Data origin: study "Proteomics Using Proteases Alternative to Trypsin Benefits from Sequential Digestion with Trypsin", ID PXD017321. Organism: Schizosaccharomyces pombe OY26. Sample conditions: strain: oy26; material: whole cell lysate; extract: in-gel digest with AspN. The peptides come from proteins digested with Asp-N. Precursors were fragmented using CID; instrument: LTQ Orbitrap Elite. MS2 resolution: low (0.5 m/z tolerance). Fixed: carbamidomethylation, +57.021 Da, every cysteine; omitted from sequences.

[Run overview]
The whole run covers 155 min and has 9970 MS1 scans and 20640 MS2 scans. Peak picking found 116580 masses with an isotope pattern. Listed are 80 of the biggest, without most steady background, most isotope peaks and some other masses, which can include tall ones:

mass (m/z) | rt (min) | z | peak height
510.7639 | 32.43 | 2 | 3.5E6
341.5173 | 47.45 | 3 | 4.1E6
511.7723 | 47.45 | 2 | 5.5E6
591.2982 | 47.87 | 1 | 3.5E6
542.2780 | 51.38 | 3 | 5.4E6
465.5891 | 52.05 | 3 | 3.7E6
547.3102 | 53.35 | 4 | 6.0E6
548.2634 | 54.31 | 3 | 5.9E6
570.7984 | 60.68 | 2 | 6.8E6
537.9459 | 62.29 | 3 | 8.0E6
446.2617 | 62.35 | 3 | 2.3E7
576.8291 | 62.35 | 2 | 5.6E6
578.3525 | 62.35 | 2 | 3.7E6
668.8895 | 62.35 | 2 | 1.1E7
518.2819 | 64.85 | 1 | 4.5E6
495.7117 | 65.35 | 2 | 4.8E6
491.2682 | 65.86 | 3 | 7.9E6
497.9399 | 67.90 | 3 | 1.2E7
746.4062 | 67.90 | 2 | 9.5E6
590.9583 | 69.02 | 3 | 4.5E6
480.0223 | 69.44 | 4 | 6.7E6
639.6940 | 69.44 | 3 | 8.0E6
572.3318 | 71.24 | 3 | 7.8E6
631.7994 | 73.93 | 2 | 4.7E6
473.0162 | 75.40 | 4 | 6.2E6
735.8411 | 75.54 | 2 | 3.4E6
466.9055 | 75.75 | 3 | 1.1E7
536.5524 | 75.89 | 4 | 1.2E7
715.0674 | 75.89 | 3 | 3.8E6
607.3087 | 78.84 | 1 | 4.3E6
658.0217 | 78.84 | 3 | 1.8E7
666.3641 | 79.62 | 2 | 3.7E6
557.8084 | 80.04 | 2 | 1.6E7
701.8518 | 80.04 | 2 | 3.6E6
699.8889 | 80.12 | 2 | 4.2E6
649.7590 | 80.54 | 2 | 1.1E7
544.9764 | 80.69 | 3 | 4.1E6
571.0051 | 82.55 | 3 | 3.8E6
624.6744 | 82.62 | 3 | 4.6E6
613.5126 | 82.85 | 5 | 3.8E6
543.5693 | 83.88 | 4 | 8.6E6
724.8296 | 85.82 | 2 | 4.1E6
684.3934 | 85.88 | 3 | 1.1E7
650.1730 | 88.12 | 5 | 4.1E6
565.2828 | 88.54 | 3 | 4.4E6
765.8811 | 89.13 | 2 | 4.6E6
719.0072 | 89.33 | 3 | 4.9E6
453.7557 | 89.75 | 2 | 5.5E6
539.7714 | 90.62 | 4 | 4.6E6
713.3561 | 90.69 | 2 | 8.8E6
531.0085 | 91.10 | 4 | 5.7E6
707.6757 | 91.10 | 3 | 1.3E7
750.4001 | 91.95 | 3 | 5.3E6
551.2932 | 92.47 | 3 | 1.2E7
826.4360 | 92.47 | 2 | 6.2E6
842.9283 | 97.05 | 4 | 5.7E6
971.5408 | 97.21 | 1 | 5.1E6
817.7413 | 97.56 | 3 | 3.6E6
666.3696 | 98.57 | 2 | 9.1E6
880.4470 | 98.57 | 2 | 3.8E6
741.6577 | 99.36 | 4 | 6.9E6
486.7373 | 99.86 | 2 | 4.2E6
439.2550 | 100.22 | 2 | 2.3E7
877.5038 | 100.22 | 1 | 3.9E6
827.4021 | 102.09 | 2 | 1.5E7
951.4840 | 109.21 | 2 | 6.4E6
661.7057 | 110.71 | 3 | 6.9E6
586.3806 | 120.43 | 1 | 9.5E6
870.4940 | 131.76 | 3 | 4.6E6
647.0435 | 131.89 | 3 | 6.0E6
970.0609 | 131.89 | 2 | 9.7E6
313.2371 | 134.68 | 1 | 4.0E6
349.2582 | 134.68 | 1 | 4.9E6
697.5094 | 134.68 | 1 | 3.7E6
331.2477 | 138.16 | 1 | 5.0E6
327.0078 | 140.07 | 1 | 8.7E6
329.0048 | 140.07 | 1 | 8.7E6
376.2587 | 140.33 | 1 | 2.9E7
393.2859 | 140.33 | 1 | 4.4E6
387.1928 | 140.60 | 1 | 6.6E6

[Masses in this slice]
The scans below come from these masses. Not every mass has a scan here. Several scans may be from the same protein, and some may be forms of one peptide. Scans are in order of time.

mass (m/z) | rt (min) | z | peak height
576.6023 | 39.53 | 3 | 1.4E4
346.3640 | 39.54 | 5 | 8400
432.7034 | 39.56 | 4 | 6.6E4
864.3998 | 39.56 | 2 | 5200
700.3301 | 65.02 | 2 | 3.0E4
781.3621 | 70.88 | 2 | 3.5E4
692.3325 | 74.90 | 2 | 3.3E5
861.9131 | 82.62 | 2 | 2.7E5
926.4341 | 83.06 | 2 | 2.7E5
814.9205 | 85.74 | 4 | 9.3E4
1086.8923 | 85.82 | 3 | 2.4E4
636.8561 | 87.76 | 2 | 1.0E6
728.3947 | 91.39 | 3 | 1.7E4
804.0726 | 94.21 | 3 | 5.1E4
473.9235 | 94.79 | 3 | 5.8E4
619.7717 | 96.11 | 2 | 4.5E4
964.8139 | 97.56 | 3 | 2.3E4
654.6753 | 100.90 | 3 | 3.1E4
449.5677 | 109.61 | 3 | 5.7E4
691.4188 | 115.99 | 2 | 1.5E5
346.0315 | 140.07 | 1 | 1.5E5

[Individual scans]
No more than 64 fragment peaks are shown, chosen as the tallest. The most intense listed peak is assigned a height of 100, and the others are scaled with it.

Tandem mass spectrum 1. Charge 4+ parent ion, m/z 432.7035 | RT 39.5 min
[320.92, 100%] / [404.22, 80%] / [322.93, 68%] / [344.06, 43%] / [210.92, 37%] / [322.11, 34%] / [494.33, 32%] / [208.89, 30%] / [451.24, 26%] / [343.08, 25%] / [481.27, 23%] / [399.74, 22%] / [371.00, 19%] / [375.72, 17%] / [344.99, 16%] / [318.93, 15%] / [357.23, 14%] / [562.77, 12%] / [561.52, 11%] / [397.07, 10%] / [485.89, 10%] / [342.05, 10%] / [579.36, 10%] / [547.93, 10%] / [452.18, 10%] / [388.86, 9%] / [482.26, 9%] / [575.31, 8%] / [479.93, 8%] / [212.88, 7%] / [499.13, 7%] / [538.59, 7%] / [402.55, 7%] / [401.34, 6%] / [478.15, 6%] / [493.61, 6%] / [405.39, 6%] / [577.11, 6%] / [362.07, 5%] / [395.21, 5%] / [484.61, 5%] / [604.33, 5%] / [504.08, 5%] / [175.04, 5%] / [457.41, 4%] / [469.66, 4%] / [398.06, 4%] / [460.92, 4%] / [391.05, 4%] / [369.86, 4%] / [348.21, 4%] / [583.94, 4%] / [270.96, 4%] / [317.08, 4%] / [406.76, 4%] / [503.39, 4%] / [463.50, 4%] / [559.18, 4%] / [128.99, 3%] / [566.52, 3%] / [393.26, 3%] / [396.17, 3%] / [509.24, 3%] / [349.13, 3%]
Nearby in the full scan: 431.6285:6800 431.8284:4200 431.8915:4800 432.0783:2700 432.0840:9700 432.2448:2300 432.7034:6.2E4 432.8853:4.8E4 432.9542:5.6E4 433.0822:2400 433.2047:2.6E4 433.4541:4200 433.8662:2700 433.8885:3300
Interpretation: DSRSGTHNMYKEFR, 99%
Identified fragments:
ion	m/z
y3+ +EFR	451.24
y4+ +K	579.36
y7++ +NMY	494.33
y8++ +H	562.77
y8+++	375.72
b6+	604.33
b3-NH3+	342.05
y3+ iso1	452.18

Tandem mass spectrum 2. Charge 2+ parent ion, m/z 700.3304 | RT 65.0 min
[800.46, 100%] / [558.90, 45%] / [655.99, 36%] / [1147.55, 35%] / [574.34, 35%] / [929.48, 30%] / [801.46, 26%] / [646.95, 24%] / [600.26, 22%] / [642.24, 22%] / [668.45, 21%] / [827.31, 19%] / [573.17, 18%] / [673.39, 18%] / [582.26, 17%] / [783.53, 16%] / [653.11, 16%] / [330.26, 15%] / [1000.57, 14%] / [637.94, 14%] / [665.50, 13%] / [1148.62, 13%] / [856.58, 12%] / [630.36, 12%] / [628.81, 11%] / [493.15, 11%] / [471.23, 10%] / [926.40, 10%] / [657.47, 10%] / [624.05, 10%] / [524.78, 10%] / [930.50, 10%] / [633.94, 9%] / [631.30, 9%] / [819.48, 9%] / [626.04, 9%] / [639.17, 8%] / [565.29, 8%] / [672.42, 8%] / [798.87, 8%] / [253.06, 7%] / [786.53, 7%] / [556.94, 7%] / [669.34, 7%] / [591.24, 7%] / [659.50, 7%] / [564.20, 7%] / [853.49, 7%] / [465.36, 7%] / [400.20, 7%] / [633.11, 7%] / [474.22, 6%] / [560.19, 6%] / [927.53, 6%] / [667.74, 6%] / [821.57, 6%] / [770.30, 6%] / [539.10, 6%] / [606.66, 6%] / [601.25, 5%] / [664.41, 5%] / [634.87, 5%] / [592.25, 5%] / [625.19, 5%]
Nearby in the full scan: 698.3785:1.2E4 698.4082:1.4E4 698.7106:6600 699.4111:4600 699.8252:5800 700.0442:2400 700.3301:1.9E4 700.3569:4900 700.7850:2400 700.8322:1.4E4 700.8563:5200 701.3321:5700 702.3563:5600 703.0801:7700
Interpretation: DTTRVGAVEAM(+15.99)YA, 99%
Identified fragments:
ion	m/z
y2+ +YA	253.06
y3+ +M(+15.99)	400.20
y4+ +A	471.23
y5+ +E	600.26
y7+ +AV	770.30
y8+ +G	827.31
y9+ +V	926.40
b4+	474.22
b5+ +V	573.17
b6+ +G	630.36
b8+ +AV	800.46
b9+ +E	929.48
b10+ +A	1000.57
b11+ +M(+15.99)	1147.55
b11++	574.34
b12++ +Y	655.99
y5-H2O+	582.26
y12-H2O++	633.94
a7+	673.39
y5+ iso1	601.25
b8+ iso1	801.46
y9+ iso1	927.53
b9+ iso1	930.50
b11+ iso1	1148.62

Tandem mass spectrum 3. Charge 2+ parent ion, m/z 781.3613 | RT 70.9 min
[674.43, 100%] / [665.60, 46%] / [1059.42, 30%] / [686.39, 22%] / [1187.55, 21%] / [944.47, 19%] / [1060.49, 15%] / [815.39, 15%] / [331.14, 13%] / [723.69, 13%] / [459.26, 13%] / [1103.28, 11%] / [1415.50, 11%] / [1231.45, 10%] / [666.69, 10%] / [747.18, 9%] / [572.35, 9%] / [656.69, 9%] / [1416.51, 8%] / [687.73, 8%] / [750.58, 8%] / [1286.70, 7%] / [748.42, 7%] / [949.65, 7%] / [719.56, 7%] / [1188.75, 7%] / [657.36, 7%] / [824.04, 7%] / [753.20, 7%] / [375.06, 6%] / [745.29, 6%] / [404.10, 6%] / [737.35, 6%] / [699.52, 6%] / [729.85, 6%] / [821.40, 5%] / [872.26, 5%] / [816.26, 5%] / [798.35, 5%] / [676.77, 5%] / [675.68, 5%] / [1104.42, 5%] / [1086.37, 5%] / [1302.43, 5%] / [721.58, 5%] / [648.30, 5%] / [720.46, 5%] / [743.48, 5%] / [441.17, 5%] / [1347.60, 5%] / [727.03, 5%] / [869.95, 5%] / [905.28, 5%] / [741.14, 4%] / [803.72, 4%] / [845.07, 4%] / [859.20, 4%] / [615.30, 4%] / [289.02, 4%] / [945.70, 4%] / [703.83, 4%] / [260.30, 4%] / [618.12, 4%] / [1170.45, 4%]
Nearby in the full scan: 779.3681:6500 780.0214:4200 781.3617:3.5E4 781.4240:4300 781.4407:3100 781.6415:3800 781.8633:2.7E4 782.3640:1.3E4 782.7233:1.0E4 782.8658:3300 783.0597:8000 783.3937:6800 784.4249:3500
Interpretation: DVCQDEENLQALK, 99%
Identified fragments:
ion	m/z
y3+ +ALK	331.14
y4+ +Q	459.26
y5+ +L	572.35
y6+ +N	686.39
y7+ +E	815.39
y8+ +E	944.47
y9+ +D	1059.42
y10+ +Q	1187.55
y11+ +C	1347.60
y11++	674.43
y12++ +V	723.69
b3+ +DVC	375.06
b5+ +QD	618.12
b6+ +E	747.18
b9+ +ENL	1103.28
b10+ +Q	1231.45
b11+ +A	1302.43
b12+ +L	1415.50
y4-H2O+	441.17
y7-NH3+	798.35
y10-NH3+	1170.45
y11-H2O++	665.60
b7-NH3+	859.20
b9-NH3+	1086.37
y7+ iso1	816.26
y9+ iso1	1060.49
b9+ iso1	1104.42
y10+ iso1	1188.75
b12+ iso1	1416.51

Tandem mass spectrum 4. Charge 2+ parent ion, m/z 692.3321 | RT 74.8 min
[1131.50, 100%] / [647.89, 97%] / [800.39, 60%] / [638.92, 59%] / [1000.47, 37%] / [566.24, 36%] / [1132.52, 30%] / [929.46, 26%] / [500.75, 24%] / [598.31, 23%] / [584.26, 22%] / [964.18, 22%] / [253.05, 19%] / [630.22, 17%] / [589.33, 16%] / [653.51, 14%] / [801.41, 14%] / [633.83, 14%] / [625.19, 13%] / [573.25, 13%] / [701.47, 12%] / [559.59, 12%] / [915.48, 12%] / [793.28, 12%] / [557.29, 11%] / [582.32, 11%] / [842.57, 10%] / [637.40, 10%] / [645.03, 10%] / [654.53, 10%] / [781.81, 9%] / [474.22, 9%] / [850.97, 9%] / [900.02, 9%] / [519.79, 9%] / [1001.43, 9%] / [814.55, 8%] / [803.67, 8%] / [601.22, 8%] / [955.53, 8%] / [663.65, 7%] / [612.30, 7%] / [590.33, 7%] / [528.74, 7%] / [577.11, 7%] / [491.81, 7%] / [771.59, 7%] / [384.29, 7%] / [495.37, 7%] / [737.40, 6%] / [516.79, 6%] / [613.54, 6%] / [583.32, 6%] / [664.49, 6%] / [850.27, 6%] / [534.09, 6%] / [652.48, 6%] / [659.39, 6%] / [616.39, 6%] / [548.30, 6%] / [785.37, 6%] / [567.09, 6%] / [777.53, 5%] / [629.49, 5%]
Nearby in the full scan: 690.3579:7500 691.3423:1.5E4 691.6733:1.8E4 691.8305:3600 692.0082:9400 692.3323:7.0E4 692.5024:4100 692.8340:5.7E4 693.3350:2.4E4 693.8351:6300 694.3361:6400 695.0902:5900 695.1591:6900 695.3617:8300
Relative to scan 2, this peptide measures about 16.00 Da lighter. Shared peaks include that scan's b4+, b5+, b6+, b8+, b9+, b10+ and y2+. Shifted by that mass, divided by the ion's charge: that scan's b11+ to 1131.50, b12++ to 647.89, y3+ to 384.29, y5+ to 584.26.
Interpretation: DTTRVGAVEAMYA, 99%
Identified fragments:
ion	m/z
y2+ +YA	253.05
y3+ +M	384.29
y5+ +EA	584.26
b4+	474.22
b5+ +V	573.25
b6+ +G	630.22
b7+ +A	701.47
b8+ +V	800.39
b9+ +E	929.46
b10+ +A	1000.47
b10++	500.75
b11+ +M	1131.50
b12++ +Y	647.89
y8-H2O+	793.28
b6-H2O+	612.30
b11++ or y5-H2O+	566.24
b8+ iso1	801.41
b10+ iso1	1001.43
b11+ iso1	1132.52

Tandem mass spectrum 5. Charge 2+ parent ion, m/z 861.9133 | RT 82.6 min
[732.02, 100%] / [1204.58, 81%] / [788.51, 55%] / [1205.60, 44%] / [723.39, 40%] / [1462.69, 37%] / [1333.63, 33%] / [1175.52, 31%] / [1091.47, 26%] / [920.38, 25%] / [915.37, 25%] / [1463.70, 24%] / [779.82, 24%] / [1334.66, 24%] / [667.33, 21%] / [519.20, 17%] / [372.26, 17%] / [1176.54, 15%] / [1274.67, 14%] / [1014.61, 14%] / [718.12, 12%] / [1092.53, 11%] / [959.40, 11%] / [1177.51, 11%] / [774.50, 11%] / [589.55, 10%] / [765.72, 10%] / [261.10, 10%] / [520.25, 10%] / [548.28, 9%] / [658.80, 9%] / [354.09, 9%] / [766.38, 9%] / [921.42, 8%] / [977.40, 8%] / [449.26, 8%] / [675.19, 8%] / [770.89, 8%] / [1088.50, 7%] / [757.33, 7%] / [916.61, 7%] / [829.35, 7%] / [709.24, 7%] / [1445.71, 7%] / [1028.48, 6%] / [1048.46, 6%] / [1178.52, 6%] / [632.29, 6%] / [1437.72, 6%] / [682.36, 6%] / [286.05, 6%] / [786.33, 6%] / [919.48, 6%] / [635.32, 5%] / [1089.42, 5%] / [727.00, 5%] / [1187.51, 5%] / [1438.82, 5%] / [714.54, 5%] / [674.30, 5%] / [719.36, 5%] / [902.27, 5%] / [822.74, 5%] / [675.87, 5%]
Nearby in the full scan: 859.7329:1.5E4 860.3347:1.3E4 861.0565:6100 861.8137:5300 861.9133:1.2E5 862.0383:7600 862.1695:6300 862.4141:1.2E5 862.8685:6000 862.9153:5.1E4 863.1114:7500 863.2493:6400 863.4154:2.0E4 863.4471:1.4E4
Interpretation: DGIYVSERGNIEELE, 99%
Identified fragments:
ion	m/z
y2+ +LE	261.10
y4+ +EE	519.20
y5+ +I	632.29
y9+	1088.50
y10+ +S	1175.52
y11+ +V	1274.67
y12+ +Y	1437.72
b3+ +DGI	286.05
b4+ +Y	449.26
b5+ +V	548.28
b6+ +S	635.32
b8+ +ER	920.38
b9+ +G	977.40
b10+ +N	1091.47
b11+ +I	1204.58
b12+ +E	1333.63
b12++	667.33
b13+ +E	1462.69
b13++	732.02
b14++ +L	788.51
y7-NH3+	786.33
b8-H2O+	902.27
b11-NH3+	1187.51
b13-NH3+	1445.71
y8+ or b9-H2O+	959.40
b8+ iso1	921.42
y9+ iso1	1089.42
b10+ iso1	1092.53
y10+ iso1	1176.54
b11+ iso1	1205.60
b12+ iso1	1334.66
y12+ iso1	1438.82
b13+ iso1	1463.70

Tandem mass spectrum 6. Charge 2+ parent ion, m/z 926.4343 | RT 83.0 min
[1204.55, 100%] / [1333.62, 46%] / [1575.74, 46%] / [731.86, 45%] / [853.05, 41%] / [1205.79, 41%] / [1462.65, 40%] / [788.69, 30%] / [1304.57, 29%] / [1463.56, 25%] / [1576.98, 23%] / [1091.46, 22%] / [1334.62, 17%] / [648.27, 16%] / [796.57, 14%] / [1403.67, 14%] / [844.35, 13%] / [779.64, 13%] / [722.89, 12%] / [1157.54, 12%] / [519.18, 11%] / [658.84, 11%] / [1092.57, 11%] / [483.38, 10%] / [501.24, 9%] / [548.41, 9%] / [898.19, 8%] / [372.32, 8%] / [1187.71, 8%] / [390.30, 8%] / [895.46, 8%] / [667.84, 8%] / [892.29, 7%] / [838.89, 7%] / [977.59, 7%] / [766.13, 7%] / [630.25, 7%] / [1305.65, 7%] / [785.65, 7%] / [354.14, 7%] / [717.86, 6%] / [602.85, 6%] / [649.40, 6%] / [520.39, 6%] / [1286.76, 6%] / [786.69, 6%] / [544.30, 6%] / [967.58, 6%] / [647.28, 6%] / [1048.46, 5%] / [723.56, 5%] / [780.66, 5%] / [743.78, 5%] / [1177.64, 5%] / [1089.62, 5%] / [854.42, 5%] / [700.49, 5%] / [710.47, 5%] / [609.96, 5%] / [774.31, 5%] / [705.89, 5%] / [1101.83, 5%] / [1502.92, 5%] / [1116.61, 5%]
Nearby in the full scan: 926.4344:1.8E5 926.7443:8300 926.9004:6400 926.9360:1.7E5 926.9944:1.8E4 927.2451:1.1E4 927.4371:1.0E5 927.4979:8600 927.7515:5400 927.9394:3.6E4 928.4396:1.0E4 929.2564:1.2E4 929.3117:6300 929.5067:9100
Relative to scan 5, this peptide measures about 129.04 Da heavier. Recurring here: that scan's b5+, b9+, b10+, b11+, b12+, b13+, b13++ and b14++. Shifted by that mass: that scan's y2+ to 390.30 (y3+ here), y4+ to 648.27 (y5+ here), y10+ to 1304.57 (y11+ here), y11+ to 1403.67 (y12+ here).
Interpretation: DGIYVSERGNIEELEE, 99%
Identified fragments:
ion	m/z
y3+ +LEE	390.30
y4+ +E	519.18
y5+ +E	648.27
y11+	1304.57
y12+ +V	1403.67
b5+	548.41
b9+	977.59
b10+ +N	1091.46
b11+ +I	1204.55
b12+ +E	1333.62
b13+ +E	1462.65
b13++	731.86
b14+ +L	1575.74
b14++	788.69
b15++ +E	853.05
y4-H2O+	501.24
y5-H2O+	630.25
b13-H2O++	722.89
y5+ iso1	649.40
b10+ iso1	1092.57
b12+ iso1	1334.62
b13+ iso1	1463.56

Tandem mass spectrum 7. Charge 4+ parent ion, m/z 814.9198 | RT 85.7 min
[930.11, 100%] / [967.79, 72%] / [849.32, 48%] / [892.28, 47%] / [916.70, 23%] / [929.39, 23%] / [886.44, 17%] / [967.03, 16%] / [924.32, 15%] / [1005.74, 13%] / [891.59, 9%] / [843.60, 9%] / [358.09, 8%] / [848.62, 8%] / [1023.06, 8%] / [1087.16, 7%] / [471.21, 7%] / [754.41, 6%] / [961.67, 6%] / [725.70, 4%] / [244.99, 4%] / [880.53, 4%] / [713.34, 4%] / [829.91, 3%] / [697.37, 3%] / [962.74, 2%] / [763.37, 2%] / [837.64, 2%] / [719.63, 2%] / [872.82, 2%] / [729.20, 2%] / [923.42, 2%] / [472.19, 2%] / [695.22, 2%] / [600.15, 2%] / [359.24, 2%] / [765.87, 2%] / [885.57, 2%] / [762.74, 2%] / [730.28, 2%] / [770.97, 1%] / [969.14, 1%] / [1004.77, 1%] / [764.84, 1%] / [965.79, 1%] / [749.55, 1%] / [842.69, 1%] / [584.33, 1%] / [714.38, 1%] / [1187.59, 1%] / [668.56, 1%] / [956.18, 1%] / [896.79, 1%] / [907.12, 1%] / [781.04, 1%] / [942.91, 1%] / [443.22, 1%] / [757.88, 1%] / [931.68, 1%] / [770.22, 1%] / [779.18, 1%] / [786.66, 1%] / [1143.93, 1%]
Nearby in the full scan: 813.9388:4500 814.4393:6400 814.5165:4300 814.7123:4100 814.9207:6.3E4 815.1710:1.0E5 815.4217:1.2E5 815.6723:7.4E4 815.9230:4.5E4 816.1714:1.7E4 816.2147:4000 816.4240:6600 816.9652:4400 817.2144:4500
Interpretation: DEIILEGNSLENVSQSAANIKQICNVRNK, 65%; else DEIIIEGNSLENVSQSAANIKQICNVRNK, 25%
Identified fragments (best match):
ion	m/z
y15++	872.82
y19++	1087.16
y22+++ +NSL	829.91
y24+++ +EG	892.28
y25+++ +L	929.39
y26+++ +I	967.03
b2+ +DE	244.99
b3+ +I	358.09
b4+ +I	471.21
b6+ +LE	713.34
y7-NH3+	886.44
b17-H2O++	891.59
b3+ iso1	359.24
b4+ iso1	472.19
b6+ iso1	714.38

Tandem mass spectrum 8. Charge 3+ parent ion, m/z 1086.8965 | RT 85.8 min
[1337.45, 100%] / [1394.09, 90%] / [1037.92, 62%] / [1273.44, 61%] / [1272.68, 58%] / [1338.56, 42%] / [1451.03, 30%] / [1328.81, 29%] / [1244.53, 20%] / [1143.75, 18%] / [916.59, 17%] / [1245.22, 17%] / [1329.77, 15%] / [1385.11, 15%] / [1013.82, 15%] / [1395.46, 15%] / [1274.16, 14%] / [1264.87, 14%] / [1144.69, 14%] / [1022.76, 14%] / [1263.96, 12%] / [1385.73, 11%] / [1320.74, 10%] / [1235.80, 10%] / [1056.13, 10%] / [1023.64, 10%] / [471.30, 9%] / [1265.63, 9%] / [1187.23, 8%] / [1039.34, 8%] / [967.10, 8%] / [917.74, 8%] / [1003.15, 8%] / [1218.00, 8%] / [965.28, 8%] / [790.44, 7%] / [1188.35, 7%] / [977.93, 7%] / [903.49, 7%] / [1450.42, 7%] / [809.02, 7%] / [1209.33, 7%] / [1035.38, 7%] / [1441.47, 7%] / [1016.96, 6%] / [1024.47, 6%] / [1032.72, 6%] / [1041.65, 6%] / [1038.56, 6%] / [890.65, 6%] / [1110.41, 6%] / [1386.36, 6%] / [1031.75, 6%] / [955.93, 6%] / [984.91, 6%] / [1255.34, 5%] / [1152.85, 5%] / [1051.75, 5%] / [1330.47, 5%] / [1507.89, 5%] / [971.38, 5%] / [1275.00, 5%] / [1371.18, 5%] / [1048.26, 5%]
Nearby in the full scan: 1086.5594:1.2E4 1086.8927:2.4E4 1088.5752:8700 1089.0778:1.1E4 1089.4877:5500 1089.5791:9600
Interpretation: DEIILEGNSLENVSQSAAN(+0.98)IKQICNVRNK with an M+1 precursor, 55%; else DEIILEGNSLENVSQSAANIKQICNVRNK with an M+2 precursor, 20%; else DEIILEGN(+0.98)SLENVSQSAANIKQICNVRNK with an M+1 precursor, 5%
Identified fragments (best match):
ion	m/z
y6+	790.44
y7+ +I	903.49
y10+ +IKQ	1272.68
y14++	809.02
y16++ +SQ	916.59
y22++	1244.53
y23++ +G	1273.44
y24++ +E	1337.45
y25++ +L	1394.09
y26++ +I	1451.03
b4+	471.30
b9+	971.38
b28+++	1037.92
y22-H2O++	1235.80
y24-H2O++	1328.81
y25-H2O++	1385.11

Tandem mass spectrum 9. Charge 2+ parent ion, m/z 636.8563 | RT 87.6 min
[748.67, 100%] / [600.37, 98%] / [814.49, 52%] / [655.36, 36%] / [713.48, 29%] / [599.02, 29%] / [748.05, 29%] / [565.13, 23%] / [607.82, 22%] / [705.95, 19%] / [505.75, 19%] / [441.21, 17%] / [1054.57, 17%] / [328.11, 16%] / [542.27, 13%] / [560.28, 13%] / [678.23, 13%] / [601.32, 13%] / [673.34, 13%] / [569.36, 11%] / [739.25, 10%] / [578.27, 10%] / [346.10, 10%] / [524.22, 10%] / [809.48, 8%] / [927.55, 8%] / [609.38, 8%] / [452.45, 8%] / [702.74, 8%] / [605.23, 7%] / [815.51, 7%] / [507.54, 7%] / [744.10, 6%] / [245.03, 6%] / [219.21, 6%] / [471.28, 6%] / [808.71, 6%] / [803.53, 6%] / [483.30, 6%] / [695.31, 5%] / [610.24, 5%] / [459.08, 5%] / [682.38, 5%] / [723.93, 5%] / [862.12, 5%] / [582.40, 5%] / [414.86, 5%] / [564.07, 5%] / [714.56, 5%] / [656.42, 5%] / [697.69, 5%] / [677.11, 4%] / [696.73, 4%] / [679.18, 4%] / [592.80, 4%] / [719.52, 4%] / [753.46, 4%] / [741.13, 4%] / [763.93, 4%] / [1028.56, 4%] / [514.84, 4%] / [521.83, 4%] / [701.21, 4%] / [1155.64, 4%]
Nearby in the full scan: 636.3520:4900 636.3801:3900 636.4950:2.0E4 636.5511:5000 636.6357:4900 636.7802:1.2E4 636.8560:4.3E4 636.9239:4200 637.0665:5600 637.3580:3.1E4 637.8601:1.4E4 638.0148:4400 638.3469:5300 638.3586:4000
Interpretation: DETLTIPKGVTV, 99%
Identified fragments:
ion	m/z
y2+ +TV	219.21
y6+	600.37
y7+ +I	713.48
y8+ +T	814.49
y9+ +L	927.55
y10+ +T	1028.56
y10++	514.84
b2+ +DE	245.03
b3+ +T	346.10
b4+ +L	459.08
b5+ +T	560.28
b6+ +I	673.34
b10+	1054.57
b11+ +T	1155.64
b11++	578.27
y6-H2O+	582.40
b3-H2O+	328.11
b4-H2O+	441.21
b5-H2O+	542.27
b6-H2O+	655.36
y6+ iso1	601.32
b6-H2O+ iso1	656.42
y7+ iso1	714.56
y8+ iso1	815.51

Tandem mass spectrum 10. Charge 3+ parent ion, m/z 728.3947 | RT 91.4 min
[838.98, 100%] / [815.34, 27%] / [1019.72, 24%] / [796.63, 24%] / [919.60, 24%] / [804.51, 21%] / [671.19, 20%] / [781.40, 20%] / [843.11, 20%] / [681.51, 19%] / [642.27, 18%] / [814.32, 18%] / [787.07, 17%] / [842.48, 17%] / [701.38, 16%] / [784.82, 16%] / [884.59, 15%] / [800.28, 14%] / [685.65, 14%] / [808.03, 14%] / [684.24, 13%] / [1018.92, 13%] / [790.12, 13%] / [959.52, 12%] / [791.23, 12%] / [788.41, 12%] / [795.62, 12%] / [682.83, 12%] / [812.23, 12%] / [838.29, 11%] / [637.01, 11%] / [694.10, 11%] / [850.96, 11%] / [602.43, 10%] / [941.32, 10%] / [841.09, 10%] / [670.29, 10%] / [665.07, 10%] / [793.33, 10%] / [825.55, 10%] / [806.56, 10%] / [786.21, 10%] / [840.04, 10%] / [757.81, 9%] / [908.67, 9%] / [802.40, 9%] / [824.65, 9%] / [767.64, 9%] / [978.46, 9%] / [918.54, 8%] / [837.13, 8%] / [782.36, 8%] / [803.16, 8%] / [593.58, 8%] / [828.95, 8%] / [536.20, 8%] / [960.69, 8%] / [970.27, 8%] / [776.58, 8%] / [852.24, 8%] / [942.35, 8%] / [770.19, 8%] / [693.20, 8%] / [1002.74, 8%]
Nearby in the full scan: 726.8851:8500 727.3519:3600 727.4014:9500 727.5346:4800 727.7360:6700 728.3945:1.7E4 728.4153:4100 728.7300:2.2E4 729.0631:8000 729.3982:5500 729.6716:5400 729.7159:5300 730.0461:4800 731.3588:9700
Interpretation: DRGTTAVLKEDIYKFVTVQ, 99%
Identified fragments:
ion	m/z
y7+	884.59
y11++	685.65
b6+	602.43
b7+ +V	701.38
b8+ +L	814.32

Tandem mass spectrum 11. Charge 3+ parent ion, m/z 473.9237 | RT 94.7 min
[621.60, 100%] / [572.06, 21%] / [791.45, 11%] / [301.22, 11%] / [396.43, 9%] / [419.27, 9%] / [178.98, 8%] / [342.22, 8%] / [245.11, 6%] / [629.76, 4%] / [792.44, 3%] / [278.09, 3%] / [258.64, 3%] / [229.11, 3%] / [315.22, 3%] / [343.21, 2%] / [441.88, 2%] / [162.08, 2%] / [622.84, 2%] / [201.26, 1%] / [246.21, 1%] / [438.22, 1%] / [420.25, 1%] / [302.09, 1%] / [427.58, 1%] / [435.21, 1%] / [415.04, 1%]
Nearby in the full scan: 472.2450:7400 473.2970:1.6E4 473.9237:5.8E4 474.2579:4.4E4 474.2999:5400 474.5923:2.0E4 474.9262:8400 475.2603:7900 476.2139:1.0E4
Interpretation: DRFPIPRFIVC, 99%
Identified fragments:
ion	m/z
y1+ +C	178.98
y2+ +V	278.09
y6+	791.45
y6++	396.43
b3+ +DRF	419.27
b4++ +P	258.64
b5++ +I	315.22
b9++	572.06
b10++ +V	621.60
b3+ iso1	420.25
y6+ iso1	792.44

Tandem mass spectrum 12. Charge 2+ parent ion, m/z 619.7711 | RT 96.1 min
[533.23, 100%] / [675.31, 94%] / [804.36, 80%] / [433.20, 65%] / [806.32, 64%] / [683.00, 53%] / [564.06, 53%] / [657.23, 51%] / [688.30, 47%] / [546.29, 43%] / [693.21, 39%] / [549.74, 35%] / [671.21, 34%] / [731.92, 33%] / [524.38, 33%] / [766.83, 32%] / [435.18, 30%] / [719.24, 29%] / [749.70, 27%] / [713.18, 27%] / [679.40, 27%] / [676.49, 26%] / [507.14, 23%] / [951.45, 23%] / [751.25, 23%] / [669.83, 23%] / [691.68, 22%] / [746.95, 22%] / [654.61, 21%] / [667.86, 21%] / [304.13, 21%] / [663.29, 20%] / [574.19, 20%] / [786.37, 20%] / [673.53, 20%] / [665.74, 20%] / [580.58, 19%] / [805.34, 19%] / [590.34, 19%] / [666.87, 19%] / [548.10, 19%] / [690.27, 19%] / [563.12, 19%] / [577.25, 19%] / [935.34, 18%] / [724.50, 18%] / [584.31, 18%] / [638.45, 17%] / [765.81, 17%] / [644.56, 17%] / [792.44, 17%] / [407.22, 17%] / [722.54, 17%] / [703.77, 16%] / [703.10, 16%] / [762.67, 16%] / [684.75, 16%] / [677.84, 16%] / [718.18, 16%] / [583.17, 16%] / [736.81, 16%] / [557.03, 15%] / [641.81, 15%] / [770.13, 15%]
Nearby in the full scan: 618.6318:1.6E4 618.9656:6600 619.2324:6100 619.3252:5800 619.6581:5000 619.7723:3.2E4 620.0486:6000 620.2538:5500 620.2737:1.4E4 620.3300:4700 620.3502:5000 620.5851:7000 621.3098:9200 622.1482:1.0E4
Interpretation: (+42.01)-MNFEEIEER, 99%
Identified fragments:
ion	m/z
y2+ +ER	304.13
y3+ +E	433.20
y4+ +I	546.29
y5+ +E	675.31
y6+ +E	804.36
y7+ +F	951.45
y8++ +N	533.23
b3+ +(+42.01)-MNF	435.18
b4+ +E	564.06
b5+ +E	693.21
b6+ +I	806.32
b7+ +E	935.34
y6-H2O+	786.37
a3+	407.22
y5+ iso1	676.49
y6+ iso1	805.34

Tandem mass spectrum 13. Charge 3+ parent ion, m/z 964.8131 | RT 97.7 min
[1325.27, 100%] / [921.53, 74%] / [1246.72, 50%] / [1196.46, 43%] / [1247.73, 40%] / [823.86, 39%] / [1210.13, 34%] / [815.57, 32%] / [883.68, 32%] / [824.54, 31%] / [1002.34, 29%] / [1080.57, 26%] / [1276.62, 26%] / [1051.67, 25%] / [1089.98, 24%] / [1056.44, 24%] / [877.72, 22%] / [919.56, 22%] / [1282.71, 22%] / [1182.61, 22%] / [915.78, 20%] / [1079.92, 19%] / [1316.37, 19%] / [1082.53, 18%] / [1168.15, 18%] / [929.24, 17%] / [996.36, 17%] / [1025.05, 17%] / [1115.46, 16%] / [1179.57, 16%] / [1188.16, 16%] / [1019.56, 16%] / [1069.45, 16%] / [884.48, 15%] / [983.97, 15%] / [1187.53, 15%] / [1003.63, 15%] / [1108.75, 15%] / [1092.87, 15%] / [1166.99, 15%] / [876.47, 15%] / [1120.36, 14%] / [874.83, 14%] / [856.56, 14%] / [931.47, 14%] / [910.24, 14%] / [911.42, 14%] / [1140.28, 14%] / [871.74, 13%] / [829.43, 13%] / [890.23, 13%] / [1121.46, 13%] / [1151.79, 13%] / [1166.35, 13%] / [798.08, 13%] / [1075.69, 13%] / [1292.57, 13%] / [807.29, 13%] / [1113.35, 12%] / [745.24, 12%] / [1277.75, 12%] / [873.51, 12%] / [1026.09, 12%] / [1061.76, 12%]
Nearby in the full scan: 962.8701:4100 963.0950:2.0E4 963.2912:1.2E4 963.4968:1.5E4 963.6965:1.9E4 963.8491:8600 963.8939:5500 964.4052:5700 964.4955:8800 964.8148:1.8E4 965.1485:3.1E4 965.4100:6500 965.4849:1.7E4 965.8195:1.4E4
Interpretation: DTIAQWRNAGYQNQPEYQNLKELL, 80%
Identified fragments:
ion	m/z
y10+	1246.72
y12++ +NQ	745.24
y19++	1182.61
b9+	1056.44
b11+ +GY	1276.62
b14++ +QNQ	823.86
b18++	1082.53
b20++ +NL	1196.46
b22+++ +KE	883.68
b23+++ +L	921.53
y10+ iso1	1247.73
b11+ iso1	1277.75

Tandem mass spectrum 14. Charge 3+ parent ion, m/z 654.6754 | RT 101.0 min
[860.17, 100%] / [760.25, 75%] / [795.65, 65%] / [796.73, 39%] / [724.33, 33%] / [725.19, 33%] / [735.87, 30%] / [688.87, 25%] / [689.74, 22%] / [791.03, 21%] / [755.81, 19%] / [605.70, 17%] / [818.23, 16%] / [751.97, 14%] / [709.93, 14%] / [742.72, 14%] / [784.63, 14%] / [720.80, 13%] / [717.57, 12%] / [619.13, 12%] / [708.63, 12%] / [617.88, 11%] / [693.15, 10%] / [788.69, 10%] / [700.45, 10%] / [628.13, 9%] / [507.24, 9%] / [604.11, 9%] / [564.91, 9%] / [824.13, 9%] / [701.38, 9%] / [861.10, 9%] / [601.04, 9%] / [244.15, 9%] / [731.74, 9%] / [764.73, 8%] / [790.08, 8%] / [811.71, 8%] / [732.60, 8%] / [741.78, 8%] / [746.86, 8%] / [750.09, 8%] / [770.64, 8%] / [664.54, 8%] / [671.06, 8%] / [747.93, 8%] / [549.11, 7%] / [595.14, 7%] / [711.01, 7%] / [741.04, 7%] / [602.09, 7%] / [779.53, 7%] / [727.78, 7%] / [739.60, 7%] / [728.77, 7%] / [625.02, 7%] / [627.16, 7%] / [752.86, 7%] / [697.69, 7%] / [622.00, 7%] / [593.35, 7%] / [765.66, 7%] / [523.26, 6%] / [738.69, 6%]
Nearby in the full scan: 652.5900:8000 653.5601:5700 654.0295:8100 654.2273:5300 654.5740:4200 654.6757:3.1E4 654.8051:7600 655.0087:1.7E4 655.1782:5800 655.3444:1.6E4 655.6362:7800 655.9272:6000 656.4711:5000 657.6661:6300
Interpretation: DQEAAAVAMARIAAFKAEV, 99%
Identified fragments:
ion	m/z
y5+	593.35
y6+ +A	664.54
y11++	604.11
y13++ +VA	688.87
y14++ +A	724.33
y15++ +A	760.25
y15+++	507.24
y16++ +A	795.65
y17++ +E	860.17
b2+ +DQ	244.15

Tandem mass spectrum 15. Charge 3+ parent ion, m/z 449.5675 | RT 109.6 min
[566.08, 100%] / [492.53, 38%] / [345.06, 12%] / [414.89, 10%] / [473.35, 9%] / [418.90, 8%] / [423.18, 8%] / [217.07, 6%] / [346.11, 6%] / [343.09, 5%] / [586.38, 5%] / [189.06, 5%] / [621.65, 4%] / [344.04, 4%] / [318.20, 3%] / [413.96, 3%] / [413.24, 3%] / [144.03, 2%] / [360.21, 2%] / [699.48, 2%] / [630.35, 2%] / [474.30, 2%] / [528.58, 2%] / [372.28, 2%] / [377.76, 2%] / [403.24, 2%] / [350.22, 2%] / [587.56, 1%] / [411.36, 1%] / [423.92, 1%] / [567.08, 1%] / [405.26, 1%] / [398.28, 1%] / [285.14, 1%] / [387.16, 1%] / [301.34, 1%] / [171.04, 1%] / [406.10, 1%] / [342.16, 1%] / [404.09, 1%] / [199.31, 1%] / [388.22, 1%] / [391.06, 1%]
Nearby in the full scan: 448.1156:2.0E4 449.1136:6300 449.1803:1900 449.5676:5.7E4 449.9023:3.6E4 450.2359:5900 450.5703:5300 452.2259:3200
Interpretation: DTFFHILIFHG, 99%
Identified fragments:
ion	m/z
y3+ +FHG	360.21
y4+ +I	473.35
y5+ +L	586.38
y6+ +I	699.48
y7++ +H	418.90
y8++ +F	492.53
y9++ +F	566.08
b2+ +DT	217.07
b5-H2O+	630.35
a2+	189.06
y4+ iso1	474.30
y5+ iso1	587.56

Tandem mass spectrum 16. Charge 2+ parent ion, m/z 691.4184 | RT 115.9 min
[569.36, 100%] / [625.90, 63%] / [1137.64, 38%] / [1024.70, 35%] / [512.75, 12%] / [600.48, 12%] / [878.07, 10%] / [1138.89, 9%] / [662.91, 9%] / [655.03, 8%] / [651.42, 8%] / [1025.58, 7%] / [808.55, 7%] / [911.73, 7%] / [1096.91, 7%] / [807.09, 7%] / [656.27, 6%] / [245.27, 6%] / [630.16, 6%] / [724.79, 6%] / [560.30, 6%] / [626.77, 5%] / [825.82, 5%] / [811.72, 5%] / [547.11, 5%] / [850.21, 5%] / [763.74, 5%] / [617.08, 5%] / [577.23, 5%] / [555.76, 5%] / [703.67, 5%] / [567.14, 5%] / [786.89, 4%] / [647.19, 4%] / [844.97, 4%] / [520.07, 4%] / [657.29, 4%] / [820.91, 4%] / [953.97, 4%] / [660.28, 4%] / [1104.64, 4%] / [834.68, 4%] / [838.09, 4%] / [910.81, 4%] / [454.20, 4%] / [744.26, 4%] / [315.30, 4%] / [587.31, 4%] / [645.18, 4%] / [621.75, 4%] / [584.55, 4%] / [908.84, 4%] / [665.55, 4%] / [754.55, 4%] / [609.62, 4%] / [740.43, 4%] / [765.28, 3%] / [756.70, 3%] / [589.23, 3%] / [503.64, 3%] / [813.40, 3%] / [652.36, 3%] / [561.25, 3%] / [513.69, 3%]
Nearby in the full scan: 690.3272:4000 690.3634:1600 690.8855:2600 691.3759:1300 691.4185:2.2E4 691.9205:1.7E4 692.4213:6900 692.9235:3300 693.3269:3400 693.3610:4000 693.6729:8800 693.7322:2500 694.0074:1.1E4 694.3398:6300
Interpretation: DAVSVKPDVILLL, 99%
Identified fragments:
ion	m/z
y2+ +LL	245.27
y8+	910.81
y10+ +SV	1096.91
b6+	600.48
b9+ +PDV	911.73
b10+ +I	1024.70
b10++	512.75
b11+ +L	1137.64
b11++	569.36
b12++ +L	625.90
b10+ iso1	1025.58

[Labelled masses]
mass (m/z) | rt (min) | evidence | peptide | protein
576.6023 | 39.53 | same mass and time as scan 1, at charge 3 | DSRSGTHNMYKEFR | rpl2001
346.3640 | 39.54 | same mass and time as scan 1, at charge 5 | DSRSGTHNMYKEFR | rpl2001
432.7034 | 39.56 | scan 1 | DSRSGTHNMYKEFR | rpl2001
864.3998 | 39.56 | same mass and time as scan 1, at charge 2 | DSRSGTHNMYKEFR | rpl2001
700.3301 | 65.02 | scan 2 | DTTRVGAVEAM(+15.99)YA | rpl2001
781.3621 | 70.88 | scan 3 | DVCQDEENLQALK | sec231
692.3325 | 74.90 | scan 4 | DTTRVGAVEAMYA | rpl2001
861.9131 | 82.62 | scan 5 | DGIYVSERGNIEELE | rpl901 (or a close relative)
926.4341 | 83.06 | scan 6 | DGIYVSERGNIEELEE | rpl901
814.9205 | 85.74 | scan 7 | DEIILEGNSLENVSQSAANIKQICNVRNK (I or L uncertain) | rpl901 (or a close relative)
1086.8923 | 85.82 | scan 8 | DEIILEGNSLENVSQSAAN(+0.98)IKQICNVRNK with an M+1 precursor (uncertain) | rpl901 (or a close relative), if the peptide is right
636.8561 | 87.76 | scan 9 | DETLTIPKGVTV | rpl901
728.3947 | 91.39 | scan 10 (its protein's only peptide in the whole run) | DRGTTAVLKEDIYKFVTVQ | pup1 (rests on one peptide)
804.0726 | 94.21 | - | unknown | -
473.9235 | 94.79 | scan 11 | DRFPIPRFIVC | sec231 (or a close relative)
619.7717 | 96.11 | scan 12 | (+42.01)-MNFEEIEER | sec231
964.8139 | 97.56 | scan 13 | DTIAQWRNAGYQNQPEYQNLKELL (uncertain) | sec231, if the peptide is right
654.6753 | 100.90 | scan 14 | DQEAAAVAMARIAAFKAEV | sec231
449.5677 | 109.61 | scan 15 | DTFFHILIFHG | sec231
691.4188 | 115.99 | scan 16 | DAVSVKPDVILLL | sec231
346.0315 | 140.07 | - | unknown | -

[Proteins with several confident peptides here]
- Scans 1, 2 and 4: 2 peptides of Large ribosomal subunit protein eL20A (rpl2001, P0CT68). These scans cover residues 81-107 of its 176 residues.
- Scans 3, 11, 12, 14, 15 and 16: 6 peptides of Protein transport protein sec23-1 (sec231, O74873). These scans cover residues 1-9, 130-142, 512-530, 633-656 and 693-703 of its 759 residues. 1 of the peptides could also come from a close relative. Scan 13 may belong here too.
- Scans 5, 6, 7 and 9: 4 peptides of Large ribosomal subunit protein uL6A (rpl901, Q10232). These scans cover residues 8-19, 140-168 and 175-190 of its 190 residues. 2 of the peptides could also come from a close relative. Scan 8 may belong here too.